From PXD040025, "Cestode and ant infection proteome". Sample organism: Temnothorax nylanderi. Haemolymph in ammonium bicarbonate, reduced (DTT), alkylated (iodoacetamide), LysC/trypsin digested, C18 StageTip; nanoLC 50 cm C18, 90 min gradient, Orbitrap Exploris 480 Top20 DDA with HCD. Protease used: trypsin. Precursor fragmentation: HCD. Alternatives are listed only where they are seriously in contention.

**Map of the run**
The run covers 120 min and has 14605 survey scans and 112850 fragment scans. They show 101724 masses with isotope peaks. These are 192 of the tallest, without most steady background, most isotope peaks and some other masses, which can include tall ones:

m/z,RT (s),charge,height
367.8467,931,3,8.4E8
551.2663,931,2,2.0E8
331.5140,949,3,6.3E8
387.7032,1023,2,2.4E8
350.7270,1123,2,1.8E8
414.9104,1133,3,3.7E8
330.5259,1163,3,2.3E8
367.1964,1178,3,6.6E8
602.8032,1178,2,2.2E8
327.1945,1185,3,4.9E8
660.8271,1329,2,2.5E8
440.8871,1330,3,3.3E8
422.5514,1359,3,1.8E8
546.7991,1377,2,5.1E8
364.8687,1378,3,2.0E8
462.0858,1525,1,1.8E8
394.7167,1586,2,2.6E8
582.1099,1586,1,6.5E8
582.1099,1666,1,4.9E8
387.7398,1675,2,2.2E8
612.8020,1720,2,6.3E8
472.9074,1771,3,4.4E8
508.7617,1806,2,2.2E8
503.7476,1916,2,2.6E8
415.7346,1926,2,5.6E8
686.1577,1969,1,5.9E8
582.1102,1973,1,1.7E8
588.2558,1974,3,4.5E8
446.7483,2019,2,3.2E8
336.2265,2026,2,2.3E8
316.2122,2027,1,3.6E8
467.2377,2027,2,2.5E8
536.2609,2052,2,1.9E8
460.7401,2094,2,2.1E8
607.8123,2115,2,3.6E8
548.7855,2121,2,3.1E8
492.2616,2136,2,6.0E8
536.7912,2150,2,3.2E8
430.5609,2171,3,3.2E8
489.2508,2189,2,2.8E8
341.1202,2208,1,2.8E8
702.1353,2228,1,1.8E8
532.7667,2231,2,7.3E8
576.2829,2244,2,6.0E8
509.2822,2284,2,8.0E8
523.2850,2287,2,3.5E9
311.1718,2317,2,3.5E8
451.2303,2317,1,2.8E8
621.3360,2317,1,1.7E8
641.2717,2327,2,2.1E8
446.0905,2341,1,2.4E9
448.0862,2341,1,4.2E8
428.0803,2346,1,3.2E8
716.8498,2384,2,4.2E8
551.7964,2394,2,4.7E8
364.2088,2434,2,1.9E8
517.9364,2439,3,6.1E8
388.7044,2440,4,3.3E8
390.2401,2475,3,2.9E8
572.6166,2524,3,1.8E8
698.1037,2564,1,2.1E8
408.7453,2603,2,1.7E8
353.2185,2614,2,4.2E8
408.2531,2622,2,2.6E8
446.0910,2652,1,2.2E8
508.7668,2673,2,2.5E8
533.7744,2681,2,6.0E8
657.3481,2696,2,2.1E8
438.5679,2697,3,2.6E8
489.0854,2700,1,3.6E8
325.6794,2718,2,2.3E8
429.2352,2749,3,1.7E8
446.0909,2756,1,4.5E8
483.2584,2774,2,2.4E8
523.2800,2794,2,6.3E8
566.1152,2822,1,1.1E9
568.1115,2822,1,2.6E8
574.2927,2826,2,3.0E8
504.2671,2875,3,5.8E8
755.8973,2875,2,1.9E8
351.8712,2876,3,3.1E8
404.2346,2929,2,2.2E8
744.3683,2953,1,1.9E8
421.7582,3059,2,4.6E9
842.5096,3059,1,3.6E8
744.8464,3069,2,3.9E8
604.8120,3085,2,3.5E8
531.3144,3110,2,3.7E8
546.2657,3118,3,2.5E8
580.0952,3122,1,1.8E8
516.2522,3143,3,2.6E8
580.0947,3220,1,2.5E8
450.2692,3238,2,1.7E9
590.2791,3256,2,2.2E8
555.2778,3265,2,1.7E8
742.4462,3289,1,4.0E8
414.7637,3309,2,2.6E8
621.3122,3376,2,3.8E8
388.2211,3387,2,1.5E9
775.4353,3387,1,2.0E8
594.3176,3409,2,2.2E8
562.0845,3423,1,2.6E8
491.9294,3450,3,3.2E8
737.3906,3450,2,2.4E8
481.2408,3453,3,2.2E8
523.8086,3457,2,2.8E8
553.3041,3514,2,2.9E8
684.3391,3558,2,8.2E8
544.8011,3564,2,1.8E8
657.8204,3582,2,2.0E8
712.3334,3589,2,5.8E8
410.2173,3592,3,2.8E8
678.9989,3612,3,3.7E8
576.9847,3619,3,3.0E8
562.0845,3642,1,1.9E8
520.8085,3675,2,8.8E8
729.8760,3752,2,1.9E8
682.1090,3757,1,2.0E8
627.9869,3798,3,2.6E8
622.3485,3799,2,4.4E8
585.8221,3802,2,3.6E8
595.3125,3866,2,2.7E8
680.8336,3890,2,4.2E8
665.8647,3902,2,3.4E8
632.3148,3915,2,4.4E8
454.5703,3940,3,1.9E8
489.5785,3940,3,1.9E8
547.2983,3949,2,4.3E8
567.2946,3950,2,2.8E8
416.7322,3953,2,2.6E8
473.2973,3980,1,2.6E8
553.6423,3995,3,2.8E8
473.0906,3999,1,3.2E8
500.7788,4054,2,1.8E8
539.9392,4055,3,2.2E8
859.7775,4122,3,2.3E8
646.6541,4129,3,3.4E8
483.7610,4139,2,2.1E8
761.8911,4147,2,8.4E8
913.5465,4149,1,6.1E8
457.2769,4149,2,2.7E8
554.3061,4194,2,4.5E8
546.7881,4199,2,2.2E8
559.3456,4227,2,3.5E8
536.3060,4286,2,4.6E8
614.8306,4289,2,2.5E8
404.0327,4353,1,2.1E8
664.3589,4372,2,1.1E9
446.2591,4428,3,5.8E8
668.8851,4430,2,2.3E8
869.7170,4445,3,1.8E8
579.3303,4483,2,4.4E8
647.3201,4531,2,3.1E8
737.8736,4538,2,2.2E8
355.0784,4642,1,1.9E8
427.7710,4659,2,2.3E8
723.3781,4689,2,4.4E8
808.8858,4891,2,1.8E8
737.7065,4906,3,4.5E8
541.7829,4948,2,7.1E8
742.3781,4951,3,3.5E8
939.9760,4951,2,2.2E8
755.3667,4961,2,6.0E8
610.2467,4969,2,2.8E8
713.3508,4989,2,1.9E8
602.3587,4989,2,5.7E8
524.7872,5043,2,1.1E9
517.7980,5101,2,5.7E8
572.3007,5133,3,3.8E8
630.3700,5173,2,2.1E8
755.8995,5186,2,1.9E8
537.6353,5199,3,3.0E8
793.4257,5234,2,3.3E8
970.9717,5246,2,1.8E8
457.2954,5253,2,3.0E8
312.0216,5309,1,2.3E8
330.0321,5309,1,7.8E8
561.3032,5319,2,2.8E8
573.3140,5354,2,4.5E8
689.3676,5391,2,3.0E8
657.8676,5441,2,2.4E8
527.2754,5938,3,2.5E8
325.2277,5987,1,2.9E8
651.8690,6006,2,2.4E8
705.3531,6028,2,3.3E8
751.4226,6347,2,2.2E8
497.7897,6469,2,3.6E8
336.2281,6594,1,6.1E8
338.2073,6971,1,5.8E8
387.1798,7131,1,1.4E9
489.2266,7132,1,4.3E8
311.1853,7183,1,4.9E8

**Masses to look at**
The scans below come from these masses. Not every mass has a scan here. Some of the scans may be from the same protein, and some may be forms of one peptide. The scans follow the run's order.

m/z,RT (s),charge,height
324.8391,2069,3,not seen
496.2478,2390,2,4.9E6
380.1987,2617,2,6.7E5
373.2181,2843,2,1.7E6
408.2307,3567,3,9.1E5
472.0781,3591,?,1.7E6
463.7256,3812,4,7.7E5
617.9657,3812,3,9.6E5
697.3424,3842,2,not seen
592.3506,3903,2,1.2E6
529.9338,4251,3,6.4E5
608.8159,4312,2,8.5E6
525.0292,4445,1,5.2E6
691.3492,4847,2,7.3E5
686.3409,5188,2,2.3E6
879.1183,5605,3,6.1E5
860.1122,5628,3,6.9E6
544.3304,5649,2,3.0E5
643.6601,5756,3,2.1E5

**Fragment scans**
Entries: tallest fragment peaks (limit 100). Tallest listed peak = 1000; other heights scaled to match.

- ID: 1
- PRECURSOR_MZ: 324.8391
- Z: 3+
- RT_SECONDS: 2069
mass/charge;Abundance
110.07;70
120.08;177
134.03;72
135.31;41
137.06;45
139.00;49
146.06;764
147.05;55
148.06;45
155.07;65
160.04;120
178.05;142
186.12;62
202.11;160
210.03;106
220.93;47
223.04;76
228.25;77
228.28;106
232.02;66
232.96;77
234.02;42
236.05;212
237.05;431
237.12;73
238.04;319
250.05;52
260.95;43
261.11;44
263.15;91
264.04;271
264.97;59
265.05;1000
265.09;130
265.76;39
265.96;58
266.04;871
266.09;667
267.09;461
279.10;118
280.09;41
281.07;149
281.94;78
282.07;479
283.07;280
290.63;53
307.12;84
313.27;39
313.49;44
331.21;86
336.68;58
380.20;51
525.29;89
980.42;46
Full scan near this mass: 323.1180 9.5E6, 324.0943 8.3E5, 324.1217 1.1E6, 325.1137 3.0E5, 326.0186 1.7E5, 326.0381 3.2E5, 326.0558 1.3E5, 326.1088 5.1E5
Top candidate: NVSFGHVGR [low]
Protein: Alpha-tocopherol transfer protein-like (LOC112467888, A0A6J1RC42, Temnothorax curvispinosus), if the peptide is right
Peak assignments: 110.07: imm(H), 120.08: imm(F), 186.12: a2, 263.15: y5++, 331.21: y3, 336.68: y6++, 380.20: y7++, 525.29: y5

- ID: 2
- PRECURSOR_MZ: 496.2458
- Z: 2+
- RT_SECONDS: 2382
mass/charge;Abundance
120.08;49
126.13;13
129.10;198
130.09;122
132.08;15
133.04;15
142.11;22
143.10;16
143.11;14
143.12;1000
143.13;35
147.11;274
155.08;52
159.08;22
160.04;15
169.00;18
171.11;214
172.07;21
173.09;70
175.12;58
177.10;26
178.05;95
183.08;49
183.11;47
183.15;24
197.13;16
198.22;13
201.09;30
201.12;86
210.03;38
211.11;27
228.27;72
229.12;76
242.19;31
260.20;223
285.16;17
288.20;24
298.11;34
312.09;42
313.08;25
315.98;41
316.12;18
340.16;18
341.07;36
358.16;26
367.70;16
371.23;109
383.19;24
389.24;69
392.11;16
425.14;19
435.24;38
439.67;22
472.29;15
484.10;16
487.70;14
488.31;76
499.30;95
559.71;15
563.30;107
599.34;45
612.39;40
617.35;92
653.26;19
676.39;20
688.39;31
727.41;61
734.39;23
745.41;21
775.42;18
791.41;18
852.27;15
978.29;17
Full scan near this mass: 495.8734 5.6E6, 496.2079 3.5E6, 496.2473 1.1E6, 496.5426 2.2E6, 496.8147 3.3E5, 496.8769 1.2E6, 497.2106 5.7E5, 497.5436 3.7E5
Top candidate: EADIQM[Oxidation]LR [high]
Protein: Alpha-tocopherol transfer protein-like (LOC112467888, A0A6J1RC42, Temnothorax curvispinosus)
Peak assignments: 173.09: a2, 175.12: y1, 183.08: b2-H2O, 201.09: b2, 288.20: y2, 298.11: b3-H2O, 316.12: b3, 435.24: y3, 499.30: y4-CH4SO, 563.30: y4, 612.39: y5-CH4SO, 676.39: y5, 727.41: y6-CH4SO, 791.41: y6

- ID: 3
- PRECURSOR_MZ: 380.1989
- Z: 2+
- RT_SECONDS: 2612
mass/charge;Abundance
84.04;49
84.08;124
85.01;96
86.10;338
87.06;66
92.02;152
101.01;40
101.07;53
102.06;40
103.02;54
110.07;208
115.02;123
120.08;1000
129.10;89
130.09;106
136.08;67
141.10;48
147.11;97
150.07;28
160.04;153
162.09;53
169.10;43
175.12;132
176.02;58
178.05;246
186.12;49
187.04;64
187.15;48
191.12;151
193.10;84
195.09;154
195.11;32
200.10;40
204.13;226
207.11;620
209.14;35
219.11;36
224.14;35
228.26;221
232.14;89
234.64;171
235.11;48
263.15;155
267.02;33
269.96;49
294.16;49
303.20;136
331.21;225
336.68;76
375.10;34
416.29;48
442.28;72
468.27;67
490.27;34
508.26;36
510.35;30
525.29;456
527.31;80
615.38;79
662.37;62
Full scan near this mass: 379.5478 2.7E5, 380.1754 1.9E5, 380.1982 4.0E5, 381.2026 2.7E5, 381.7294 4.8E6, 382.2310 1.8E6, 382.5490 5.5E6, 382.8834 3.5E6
Top candidate: SFGHVGR [very high]
Protein: Alpha-tocopherol transfer protein-like (LOC112467888, A0A6J1RC42, Temnothorax curvispinosus)
Peak assignments: 110.07: imm(H), 120.08: imm(F), 175.12: y1, 195.09: internal GH, 207.11: a2, 232.14: y2, 234.64: y4++, 235.11: b2, 263.15: y5++, 294.16: internal GHV, 331.21: y3, 336.68: y6++, 468.27: y4, 508.26: y5-NH3, 525.29: y5

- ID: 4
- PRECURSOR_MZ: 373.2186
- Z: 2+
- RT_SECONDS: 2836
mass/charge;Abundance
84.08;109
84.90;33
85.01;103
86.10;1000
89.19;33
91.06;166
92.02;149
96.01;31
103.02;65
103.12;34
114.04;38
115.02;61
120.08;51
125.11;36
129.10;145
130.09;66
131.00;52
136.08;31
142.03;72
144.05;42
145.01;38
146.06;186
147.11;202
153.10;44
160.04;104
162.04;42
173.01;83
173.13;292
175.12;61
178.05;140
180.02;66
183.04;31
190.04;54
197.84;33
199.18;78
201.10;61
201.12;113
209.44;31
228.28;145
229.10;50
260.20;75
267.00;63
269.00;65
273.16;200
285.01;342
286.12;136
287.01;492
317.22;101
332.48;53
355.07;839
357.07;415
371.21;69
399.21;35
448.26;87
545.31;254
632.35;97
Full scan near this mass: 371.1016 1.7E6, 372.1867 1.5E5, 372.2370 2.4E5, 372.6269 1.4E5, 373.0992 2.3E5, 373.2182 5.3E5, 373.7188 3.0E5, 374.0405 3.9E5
Top candidate: LSPMGLK [low]; or LSPMGIK [very low]
Mass alone cannot separate the I and L versions.
Protein: a variant or close relative of Alpha-tocopherol transfer protein-like (LOC112467888, A0A6J1RC42, Temnothorax curvispinosus)
Peak assignments (top candidate): 84.08: imm(K-NH3), 86.10: imm(L/I), 129.10: y1-H2O, 130.09: y1-NH3, 147.11: y1, 173.13: a2, 201.12: b2, 260.20: y2, 273.16: y5++, 286.12: internal PMG, 317.22: y3, 399.21: internal PMGL, 448.26: y4, 545.31: y5, 632.35: y6

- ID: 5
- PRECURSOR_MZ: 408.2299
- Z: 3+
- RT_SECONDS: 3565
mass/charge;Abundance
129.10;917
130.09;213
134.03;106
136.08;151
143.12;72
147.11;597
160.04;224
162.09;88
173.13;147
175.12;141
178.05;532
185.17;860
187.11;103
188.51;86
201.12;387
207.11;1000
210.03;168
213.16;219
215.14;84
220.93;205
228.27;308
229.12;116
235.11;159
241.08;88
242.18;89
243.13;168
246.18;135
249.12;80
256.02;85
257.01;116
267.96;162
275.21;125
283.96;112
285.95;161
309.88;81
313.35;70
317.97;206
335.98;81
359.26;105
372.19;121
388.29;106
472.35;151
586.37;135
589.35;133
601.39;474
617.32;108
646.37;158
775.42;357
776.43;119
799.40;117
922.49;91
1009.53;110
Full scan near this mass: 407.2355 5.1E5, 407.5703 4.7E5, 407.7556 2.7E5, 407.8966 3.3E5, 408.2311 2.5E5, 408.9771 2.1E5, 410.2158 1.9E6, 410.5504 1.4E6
Top candidate: LVSFEEELKK at M+1 [very high]
Protein: Alpha-tocopherol transfer protein-like (LOC112467888, A0A6J1RC42, Temnothorax curvispinosus)
Peak assignments: 129.10: y1-H2O, 130.09: y1-NH3, 147.11: y1, 185.17: a2, 213.16: b2, 275.21: y2, 388.29: y3, 646.37: y5, 775.42: y6, 922.49: y7, 1009.53: y8

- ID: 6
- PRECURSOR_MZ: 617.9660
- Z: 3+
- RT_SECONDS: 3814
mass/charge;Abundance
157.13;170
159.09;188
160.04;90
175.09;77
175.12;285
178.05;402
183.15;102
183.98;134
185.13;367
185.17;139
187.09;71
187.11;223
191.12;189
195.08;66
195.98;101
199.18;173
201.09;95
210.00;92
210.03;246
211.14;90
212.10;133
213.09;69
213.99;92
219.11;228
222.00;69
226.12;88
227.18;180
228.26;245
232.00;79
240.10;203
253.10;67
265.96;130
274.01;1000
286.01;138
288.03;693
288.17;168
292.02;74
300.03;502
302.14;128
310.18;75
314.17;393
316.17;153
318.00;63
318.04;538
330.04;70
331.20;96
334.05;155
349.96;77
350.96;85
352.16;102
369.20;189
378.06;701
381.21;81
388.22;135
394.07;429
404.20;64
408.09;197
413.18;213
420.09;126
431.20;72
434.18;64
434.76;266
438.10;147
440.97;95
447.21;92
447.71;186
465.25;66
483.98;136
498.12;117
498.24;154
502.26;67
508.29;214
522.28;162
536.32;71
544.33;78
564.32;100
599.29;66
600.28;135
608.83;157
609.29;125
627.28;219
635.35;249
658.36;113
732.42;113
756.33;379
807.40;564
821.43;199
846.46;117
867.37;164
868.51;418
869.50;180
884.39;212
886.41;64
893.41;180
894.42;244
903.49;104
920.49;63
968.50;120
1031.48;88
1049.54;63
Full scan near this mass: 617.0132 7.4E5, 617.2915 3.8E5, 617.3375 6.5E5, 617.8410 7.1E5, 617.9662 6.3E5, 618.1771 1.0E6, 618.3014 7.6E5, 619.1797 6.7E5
Top candidate: LVDHVAWFQEEEGHR [very high]
Protein: Alpha-tocopherol transfer protein-like (LOC112467888, A0A6J1RC42, Temnothorax curvispinosus)
Peak assignments: 159.09: imm(W), 175.12: y1, 185.17: a2, 310.18: b3-H2O, 369.20: y3, 434.18: y7-NH3++, 465.25: b4, 498.24: y4, 536.32: a5, 564.32: b5, 627.28: y5, 635.35: b6, 756.33: y6, 821.43: b7, 867.37: y7-NH3, 884.39: y7, 968.50: b8
Looks chimeric with: RAFFPLNGPSK (2+, m/z 617.34): 331.20: y3, 388.22: y4, 502.26: y5, 522.28: b4, 732.42: b6, 846.46: b7, 903.49: b8

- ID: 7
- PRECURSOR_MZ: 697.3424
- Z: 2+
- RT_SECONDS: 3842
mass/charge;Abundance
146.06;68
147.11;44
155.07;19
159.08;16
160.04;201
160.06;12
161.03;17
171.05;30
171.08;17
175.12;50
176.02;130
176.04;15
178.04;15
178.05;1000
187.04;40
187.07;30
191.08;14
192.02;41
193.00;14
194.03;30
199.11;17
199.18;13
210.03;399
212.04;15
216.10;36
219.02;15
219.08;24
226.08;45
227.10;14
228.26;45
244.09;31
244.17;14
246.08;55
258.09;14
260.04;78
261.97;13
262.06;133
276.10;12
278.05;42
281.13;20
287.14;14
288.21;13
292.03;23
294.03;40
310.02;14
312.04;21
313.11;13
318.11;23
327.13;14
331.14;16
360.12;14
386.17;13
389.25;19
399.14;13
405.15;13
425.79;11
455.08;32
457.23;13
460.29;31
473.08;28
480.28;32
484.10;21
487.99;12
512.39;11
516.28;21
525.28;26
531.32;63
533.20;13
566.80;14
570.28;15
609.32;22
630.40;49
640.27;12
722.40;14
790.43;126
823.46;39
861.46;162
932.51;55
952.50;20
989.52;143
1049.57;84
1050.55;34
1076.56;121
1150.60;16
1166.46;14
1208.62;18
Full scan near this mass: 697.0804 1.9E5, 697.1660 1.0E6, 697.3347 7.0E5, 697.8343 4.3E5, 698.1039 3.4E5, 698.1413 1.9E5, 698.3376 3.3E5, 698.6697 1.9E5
Top candidate: ENTPETLEYGLK [high]
Protein: Pentatricopeptide repeat-containing protein 2, mitochondrial-like (LOC112455524, A0A6J1PWS4, Temnothorax curvispinosus)
Peak assignments: 147.11: y1, 216.10: a2, 226.08: b2-H2O, 244.09: b2, 327.13: b3-H2O, 480.28: y4, 516.28: y9-H2O++, 525.28: y9++, 566.80: y10-H2O++, 609.32: y5, 722.40: y6, 823.46: y7, 952.50: y8, 1049.57: y9, 1150.60: y10
Looks chimeric with: ADMSGAAC[Carbamidomethyl]VAATIR (2+, m/z 697.33): 175.12: y1, 187.07: b2, 288.21: y2, 318.11: b3, 389.25: y3, 405.15: b4, 460.29: y4, 531.32: y5, 533.20: b6, 630.40: y6, 790.43: y7, 861.46: y8, 932.51: y9, 989.52: y10, 1076.56: y11

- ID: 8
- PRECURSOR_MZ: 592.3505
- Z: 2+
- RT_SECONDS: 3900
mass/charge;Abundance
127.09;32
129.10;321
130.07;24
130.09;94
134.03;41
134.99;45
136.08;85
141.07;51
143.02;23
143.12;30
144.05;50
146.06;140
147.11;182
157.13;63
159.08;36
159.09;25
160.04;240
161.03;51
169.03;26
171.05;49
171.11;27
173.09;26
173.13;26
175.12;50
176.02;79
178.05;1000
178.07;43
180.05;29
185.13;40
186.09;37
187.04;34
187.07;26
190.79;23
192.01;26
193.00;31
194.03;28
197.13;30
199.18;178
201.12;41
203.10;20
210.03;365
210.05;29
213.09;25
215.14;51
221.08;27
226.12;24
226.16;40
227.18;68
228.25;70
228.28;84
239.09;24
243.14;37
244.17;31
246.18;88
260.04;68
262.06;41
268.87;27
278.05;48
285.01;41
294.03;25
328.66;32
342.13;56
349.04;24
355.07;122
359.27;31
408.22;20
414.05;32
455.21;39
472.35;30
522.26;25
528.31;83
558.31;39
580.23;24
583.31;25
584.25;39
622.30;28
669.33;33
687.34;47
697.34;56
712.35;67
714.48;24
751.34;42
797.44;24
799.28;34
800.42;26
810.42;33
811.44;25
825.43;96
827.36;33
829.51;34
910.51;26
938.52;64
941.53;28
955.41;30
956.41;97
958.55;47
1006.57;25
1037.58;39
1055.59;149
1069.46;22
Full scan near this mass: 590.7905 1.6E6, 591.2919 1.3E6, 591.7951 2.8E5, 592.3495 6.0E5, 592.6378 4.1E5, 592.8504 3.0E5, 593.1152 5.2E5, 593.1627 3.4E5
Top candidate: KPEDIELLVK [very high]
Protein: Pentatricopeptide repeat-containing protein 2, mitochondrial-like (LOC112455524, A0A6J1PWS4, Temnothorax curvispinosus)
Peak assignments: 129.10: y1-H2O, 130.09: y1-NH3, 147.11: y1, 226.16: b2, 246.18: y2, 359.27: y3, 472.35: y4, 528.31: y9++, 583.31: b5, 712.35: b6, 714.48: y6, 797.44: a7, 825.43: b7, 829.51: y7, 938.52: b8, 941.53: y8-NH3, 958.55: y8, 1037.58: b9, 1055.59: y9

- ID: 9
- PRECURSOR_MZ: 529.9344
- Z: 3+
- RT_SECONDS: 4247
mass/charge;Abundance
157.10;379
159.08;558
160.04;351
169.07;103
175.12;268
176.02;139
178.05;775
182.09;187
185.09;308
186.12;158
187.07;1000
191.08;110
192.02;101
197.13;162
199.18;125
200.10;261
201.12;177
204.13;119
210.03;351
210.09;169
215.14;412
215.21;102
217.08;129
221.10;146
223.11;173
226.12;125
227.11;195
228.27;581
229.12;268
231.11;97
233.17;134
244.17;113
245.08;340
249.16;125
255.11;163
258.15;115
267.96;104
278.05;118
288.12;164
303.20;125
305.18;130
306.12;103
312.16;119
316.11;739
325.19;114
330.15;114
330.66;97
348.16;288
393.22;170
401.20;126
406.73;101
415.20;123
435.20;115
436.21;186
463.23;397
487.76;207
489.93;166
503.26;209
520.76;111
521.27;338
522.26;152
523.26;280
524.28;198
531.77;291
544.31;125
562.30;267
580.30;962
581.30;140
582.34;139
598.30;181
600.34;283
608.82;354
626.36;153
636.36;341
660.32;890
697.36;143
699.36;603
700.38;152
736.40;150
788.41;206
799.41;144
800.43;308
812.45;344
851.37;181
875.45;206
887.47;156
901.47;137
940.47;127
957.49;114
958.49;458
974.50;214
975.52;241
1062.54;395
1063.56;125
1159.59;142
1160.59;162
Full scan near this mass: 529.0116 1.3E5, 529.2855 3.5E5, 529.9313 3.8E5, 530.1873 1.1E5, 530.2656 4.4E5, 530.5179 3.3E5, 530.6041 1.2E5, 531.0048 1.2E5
Top candidate: ADEIPSYIHVC[Carbamidomethyl]GVK [very high]
Protein: Circadian clock-controlled protein (DBV15_08102, A0A4S2KMQ6, Temnothorax longispinosus)
Peak assignments: 159.08: a2, 187.07: b2, 288.12: a3, 303.20: y3, 316.11: b3, 330.15: internal PSY-H2O, 348.16: internal PSY, 406.73: y7++, 463.23: y4, 523.26: y9-NH3++, 531.77: y9++, 562.30: y5, 580.30: y10++, 598.30: internal PSYIH, 699.36: y6, 812.45: y7, 958.49: y8-NH3, 975.52: y8, 1062.54: y9, 1159.59: y10, 1160.59: y10 M+1

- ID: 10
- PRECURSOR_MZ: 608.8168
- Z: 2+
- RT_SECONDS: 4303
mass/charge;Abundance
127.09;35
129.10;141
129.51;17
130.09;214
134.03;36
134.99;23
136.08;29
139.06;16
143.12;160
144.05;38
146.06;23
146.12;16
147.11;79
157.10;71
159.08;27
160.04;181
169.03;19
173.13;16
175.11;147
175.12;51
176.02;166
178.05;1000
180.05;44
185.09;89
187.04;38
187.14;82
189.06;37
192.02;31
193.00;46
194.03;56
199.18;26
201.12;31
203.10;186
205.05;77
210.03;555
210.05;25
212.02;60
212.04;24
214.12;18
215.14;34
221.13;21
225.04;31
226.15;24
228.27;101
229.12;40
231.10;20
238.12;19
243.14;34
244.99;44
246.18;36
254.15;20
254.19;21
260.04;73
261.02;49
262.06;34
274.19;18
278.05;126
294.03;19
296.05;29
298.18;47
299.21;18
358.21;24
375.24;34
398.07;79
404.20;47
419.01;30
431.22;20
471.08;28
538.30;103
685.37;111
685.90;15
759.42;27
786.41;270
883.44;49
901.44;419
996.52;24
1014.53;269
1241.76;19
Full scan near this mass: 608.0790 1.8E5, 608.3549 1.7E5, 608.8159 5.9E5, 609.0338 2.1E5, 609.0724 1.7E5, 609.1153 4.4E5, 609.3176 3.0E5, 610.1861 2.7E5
Top candidate: TTIDTFYTVR [very high]
Protein: Alpha-tocopherol transfer protein-like (LOC112467888, A0A6J1RC42, Temnothorax curvispinosus)
Peak assignments: 136.08: imm(Y), 175.11: a2, 185.09: b2-H2O, 203.10: b2, 274.19: y2, 298.18: b3-H2O, 358.21: y3-NH3, 375.24: y3, 431.22: b4, 538.30: y4, 685.37: y5, 786.41: y6, 883.44: y7-H2O, 901.44: y7, 996.52: y8-H2O, 1014.53: y8

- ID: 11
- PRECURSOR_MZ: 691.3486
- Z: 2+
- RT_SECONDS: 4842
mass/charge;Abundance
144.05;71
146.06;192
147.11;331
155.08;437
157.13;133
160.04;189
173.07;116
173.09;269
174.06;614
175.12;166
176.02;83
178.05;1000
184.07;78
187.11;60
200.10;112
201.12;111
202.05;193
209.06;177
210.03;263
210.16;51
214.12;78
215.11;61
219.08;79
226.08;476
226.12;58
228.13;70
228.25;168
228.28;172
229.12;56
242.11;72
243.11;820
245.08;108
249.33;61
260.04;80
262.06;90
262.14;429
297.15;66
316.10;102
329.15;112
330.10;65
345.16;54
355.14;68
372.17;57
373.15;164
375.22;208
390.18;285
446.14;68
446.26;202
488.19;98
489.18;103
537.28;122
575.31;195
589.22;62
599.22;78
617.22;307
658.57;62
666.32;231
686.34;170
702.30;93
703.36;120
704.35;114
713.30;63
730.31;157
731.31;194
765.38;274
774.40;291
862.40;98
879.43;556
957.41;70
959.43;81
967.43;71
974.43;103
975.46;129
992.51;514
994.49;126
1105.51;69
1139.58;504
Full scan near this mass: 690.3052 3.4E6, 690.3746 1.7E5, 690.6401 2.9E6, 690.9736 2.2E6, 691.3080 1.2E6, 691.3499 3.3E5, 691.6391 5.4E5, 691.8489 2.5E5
Top candidate: NQFLNVENTFR [very high]
Protein: Pentatricopeptide repeat-containing protein 2, mitochondrial-like (LOC112455524, A0A6J1PWS4, Temnothorax curvispinosus)
Peak assignments: 175.12: y1, 215.11: a2, 226.08: b2-NH3, 243.11: b2, 372.17: b3-H2O, 373.15: b3-NH3, 390.18: b3, 537.28: y4, 666.32: y5, 765.38: y6, 862.40: y7-NH3, 879.43: y7, 992.51: y8, 1139.58: y9

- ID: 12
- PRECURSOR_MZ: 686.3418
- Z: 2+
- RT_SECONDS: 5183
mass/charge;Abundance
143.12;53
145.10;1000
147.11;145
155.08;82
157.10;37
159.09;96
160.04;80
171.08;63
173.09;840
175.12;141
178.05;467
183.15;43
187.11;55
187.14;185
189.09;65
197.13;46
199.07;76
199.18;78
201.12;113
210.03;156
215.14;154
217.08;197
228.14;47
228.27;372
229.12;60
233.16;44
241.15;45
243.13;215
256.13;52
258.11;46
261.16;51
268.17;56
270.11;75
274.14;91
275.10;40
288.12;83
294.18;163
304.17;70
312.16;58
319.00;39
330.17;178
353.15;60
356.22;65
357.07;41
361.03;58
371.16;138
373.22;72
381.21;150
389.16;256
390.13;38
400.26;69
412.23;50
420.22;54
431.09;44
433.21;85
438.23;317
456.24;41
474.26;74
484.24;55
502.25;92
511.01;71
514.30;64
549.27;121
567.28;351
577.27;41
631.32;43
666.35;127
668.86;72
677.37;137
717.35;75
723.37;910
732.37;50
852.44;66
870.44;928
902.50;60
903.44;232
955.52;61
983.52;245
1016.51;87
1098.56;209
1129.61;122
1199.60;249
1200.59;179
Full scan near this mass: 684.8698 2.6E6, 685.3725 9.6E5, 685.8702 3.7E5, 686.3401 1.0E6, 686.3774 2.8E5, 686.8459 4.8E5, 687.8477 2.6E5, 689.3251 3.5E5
Top candidate: TATDLFGVEGSFK [very high]
Protein: a variant or close relative of Alpha-tocopherol transfer protein-like (LOC112467888, A0A6J1RC42, Temnothorax curvispinosus)
Peak assignments: 145.10: a2, 147.11: y1, 155.08: b2-H2O, 157.10: internal GV, 173.09: b2, 189.09: internal TD-CO, 199.07: internal TD-H2O, 201.12: internal DL-CO, 217.08: internal TD, 229.12: internal DL, 233.16: internal LF-CO, 256.13: b3-H2O, 261.16: internal LF, 270.11: internal ATD-H2O, 274.14: b3, 288.12: internal ATD, 294.18: y2, 304.17: internal FGV, 312.16: internal TDL-H2O, 330.17: internal TDL, 371.16: b4-H2O, 381.21: y3, 389.16: b4, 420.22: y4-H2O, 433.21: internal DLFG, 438.23: y4, 474.26: a5, 484.24: b5-H2O, 502.25: b5, 549.27: y5-H2O, 567.28: y5, 631.32: b6-H2O, 666.35: y6, 723.37: y7, 870.44: y8, 983.52: y9, 1098.56: y10, 1199.60: y11
Looks chimeric with: IELLWSQEPTR (2+, m/z 686.37): 175.12: y1, 243.13: b2, 356.22: b3, 373.22: y3, 717.35: y6, 903.44: y7, 1129.61: y9

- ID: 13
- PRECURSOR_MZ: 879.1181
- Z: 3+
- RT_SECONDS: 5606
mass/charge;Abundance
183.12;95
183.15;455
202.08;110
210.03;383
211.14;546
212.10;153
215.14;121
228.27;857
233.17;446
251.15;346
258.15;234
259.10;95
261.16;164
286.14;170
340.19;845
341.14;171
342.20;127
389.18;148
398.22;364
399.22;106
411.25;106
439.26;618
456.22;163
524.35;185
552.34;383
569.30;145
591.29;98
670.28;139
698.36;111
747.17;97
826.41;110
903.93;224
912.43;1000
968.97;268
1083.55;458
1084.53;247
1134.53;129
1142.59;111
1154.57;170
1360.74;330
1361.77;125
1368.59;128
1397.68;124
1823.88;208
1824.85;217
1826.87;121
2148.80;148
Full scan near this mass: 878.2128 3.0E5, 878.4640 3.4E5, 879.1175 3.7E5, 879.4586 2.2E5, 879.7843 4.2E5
Top candidate: FIPLEVLPNESGGQAGSLQELH[Carbamidomethyl]DK [very low]; or FIPLEVLPNESGGQAGSLQELHD[Carbamidomethyl]K [very low]
Same sequence; the site is what is uncertain.
Protein: Alpha-tocopherol transfer protein-like (LOC112467888, A0A6J1RC42, Temnothorax curvispinosus), if the peptide is right
Peak assignments (top candidate): 202.08: internal SGG, 233.17: a2, 258.15: internal GSL, 261.16: b2, 340.19: internal PLE, 341.14: internal PNE, 342.20: internal LEV, 439.26: internal PLEV, 456.22: y3, 552.34: internal PLEVL, 569.30: y4, 698.36: y5, 826.41: y6, 903.93: y17-NH3++, 912.43: y17++, 968.97: y18++, 1083.55: y9, 1154.57: y10, 1823.88: y17

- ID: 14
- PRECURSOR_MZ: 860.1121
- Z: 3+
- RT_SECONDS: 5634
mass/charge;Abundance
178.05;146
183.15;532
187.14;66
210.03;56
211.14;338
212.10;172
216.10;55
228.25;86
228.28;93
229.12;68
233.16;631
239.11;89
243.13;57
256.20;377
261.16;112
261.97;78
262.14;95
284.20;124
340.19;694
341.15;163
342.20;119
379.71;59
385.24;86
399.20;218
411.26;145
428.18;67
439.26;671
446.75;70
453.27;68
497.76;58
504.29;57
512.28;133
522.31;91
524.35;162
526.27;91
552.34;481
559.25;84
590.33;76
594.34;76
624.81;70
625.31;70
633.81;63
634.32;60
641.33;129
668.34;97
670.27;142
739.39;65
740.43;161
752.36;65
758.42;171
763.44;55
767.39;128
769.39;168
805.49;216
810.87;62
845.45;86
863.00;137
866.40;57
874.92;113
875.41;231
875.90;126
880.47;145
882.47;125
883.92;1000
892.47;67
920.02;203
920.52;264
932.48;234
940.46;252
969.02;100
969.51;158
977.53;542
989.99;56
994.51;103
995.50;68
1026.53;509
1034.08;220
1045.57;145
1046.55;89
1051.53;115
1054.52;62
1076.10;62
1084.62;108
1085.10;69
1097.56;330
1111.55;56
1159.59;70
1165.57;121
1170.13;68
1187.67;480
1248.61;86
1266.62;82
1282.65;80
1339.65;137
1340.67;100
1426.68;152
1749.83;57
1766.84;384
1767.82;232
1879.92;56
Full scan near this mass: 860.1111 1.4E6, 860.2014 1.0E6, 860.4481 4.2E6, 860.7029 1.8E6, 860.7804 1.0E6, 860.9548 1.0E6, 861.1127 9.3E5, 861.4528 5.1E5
Top candidate: FIPLEVLPNESGGQAGSLQELHDK [very high]
Protein: Alpha-tocopherol transfer protein-like (LOC112467888, A0A6J1RC42, Temnothorax curvispinosus)
Peak assignments: 216.10: internal AGS, 233.16: a2, 261.16: b2, 262.14: y2, 340.19: internal PLE, 341.15: internal PNE, 342.20: internal LEV, 399.20: y3, 428.18: internal PNES, 439.26: internal PLEV, 453.27: internal IPLE, 512.28: y4, 552.34: internal PLEVL, 641.33: y5, 752.36: y6-NH3, 769.39: y6, 874.92: y17-H2O++, 875.41: y17-NH3++, 882.47: y7, 883.92: y17++, 940.46: y18++, 969.51: y8, 989.99: y19++, 1026.53: y9, 1054.52: y20++, 1097.56: y10, 1159.59: y22++, 1282.65: y12, 1339.65: y13, 1426.68: y14, 1749.83: y17-NH3, 1766.84: y17, 1879.92: y18

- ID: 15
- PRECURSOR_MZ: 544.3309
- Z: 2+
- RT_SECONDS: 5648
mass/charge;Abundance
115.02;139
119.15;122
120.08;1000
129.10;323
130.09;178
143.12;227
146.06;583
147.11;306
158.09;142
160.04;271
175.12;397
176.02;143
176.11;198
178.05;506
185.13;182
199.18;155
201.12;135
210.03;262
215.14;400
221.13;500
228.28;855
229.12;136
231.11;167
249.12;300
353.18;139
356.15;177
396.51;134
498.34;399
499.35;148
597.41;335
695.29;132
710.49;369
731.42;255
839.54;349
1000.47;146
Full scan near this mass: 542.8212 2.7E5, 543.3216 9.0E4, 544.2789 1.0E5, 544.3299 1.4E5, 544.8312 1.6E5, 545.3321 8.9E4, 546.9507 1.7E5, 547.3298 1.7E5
Top candidate: FTEIVPILR [high]
Protein: Pentatricopeptide repeat-containing protein 2, mitochondrial-like (LOC112455524, A0A6J1PWS4, Temnothorax curvispinosus)
Peak assignments: 120.08: imm(F), 158.09: y1-NH3, 175.12: y1, 221.13: a2, 231.11: b2-H2O, 249.12: b2, 498.34: y4, 597.41: y5, 710.49: y6, 839.54: y7

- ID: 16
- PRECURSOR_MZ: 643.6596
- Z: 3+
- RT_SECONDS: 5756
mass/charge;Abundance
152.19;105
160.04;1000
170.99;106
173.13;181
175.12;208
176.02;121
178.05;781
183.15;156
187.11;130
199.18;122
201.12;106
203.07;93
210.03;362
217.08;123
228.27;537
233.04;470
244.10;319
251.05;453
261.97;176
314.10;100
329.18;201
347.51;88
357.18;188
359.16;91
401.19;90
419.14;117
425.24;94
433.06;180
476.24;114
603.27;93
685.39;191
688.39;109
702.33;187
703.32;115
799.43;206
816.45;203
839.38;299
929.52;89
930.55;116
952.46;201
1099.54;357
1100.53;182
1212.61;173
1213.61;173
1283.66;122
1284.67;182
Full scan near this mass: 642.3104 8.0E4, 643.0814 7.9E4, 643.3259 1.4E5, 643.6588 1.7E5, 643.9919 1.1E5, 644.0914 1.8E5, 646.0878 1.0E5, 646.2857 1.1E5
Top candidate: ISDSELALFLHSNYYR at M+1 [very high]
Protein: Alpha-tocopherol transfer protein-like (LOC112467888, A0A6J1RC42, Temnothorax curvispinosus)
Peak assignments: 173.13: a2, 175.12: y1, 201.12: b2, 702.33: y5, 839.38: y6, 952.46: y7, 1099.54: y8, 1283.66: y10, 1284.67: y10 M+1

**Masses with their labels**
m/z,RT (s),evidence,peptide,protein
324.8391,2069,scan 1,NVSFGHVGR (uncertain),"Alpha-tocopherol transfer protein-like (A0A6J1RC42), if the peptide is right"
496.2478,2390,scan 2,EADIQM[Oxidation]LR,Alpha-tocopherol transfer protein-like (A0A6J1RC42)
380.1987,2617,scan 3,SFGHVGR,Alpha-tocopherol transfer protein-like (A0A6J1RC42)
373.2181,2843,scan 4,LSPMGLK (I or L uncertain),a variant or close relative of Alpha-tocopherol transfer protein-like (A0A6J1RC42)
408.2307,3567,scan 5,LVSFEEELKK at M+1,Alpha-tocopherol transfer protein-like (A0A6J1RC42)
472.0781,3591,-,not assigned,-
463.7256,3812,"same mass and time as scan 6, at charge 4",LVDHVAWFQEEEGHR,Alpha-tocopherol transfer protein-like (A0A6J1RC42)
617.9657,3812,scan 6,LVDHVAWFQEEEGHR,Alpha-tocopherol transfer protein-like (A0A6J1RC42)
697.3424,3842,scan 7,ENTPETLEYGLK,"Pentatricopeptide repeat-containing protein 2, mitochondrial-like (A0A6J1PWS4)"
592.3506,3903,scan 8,KPEDIELLVK,"Pentatricopeptide repeat-containing protein 2, mitochondrial-like (A0A6J1PWS4)"
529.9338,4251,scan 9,ADEIPSYIHVC[Carbamidomethyl]GVK,Circadian clock-controlled protein (A0A4S2KMQ6)
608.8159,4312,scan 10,TTIDTFYTVR,Alpha-tocopherol transfer protein-like (A0A6J1RC42)
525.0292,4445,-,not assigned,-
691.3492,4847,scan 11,NQFLNVENTFR,"Pentatricopeptide repeat-containing protein 2, mitochondrial-like (A0A6J1PWS4)"
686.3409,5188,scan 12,TATDLFGVEGSFK,a variant or close relative of Alpha-tocopherol transfer protein-like (A0A6J1RC42)
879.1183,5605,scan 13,FIPLEVLPNESGGQAGSLQELH[Carbamidomethyl]DK (only a guess),"Alpha-tocopherol transfer protein-like (A0A6J1RC42), if the peptide is right"
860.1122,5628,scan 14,FIPLEVLPNESGGQAGSLQELHDK,Alpha-tocopherol transfer protein-like (A0A6J1RC42)
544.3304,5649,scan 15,FTEIVPILR,"Pentatricopeptide repeat-containing protein 2, mitochondrial-like (A0A6J1PWS4)"
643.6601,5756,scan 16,ISDSELALFLHSNYYR at M+1,Alpha-tocopherol transfer protein-like (A0A6J1RC42)

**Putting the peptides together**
- Scans 2, 3, 4, 5, 6, 10, 12, 14 and 16: 9 peptides of Alpha-tocopherol transfer protein-like (LOC112467888, A0A6J1RC42, Temnothorax curvispinosus) or of its close relatives. Scans 1 and 13 may belong here too.
- Scans 7, 8, 11 and 15: 4 peptides of Pentatricopeptide repeat-containing protein 2, mitochondrial-like (LOC112455524, A0A6J1PWS4, Temnothorax curvispinosus). These scans cover residues 52-62, 91-100, 202-213 and 275-283 of its 385 residues.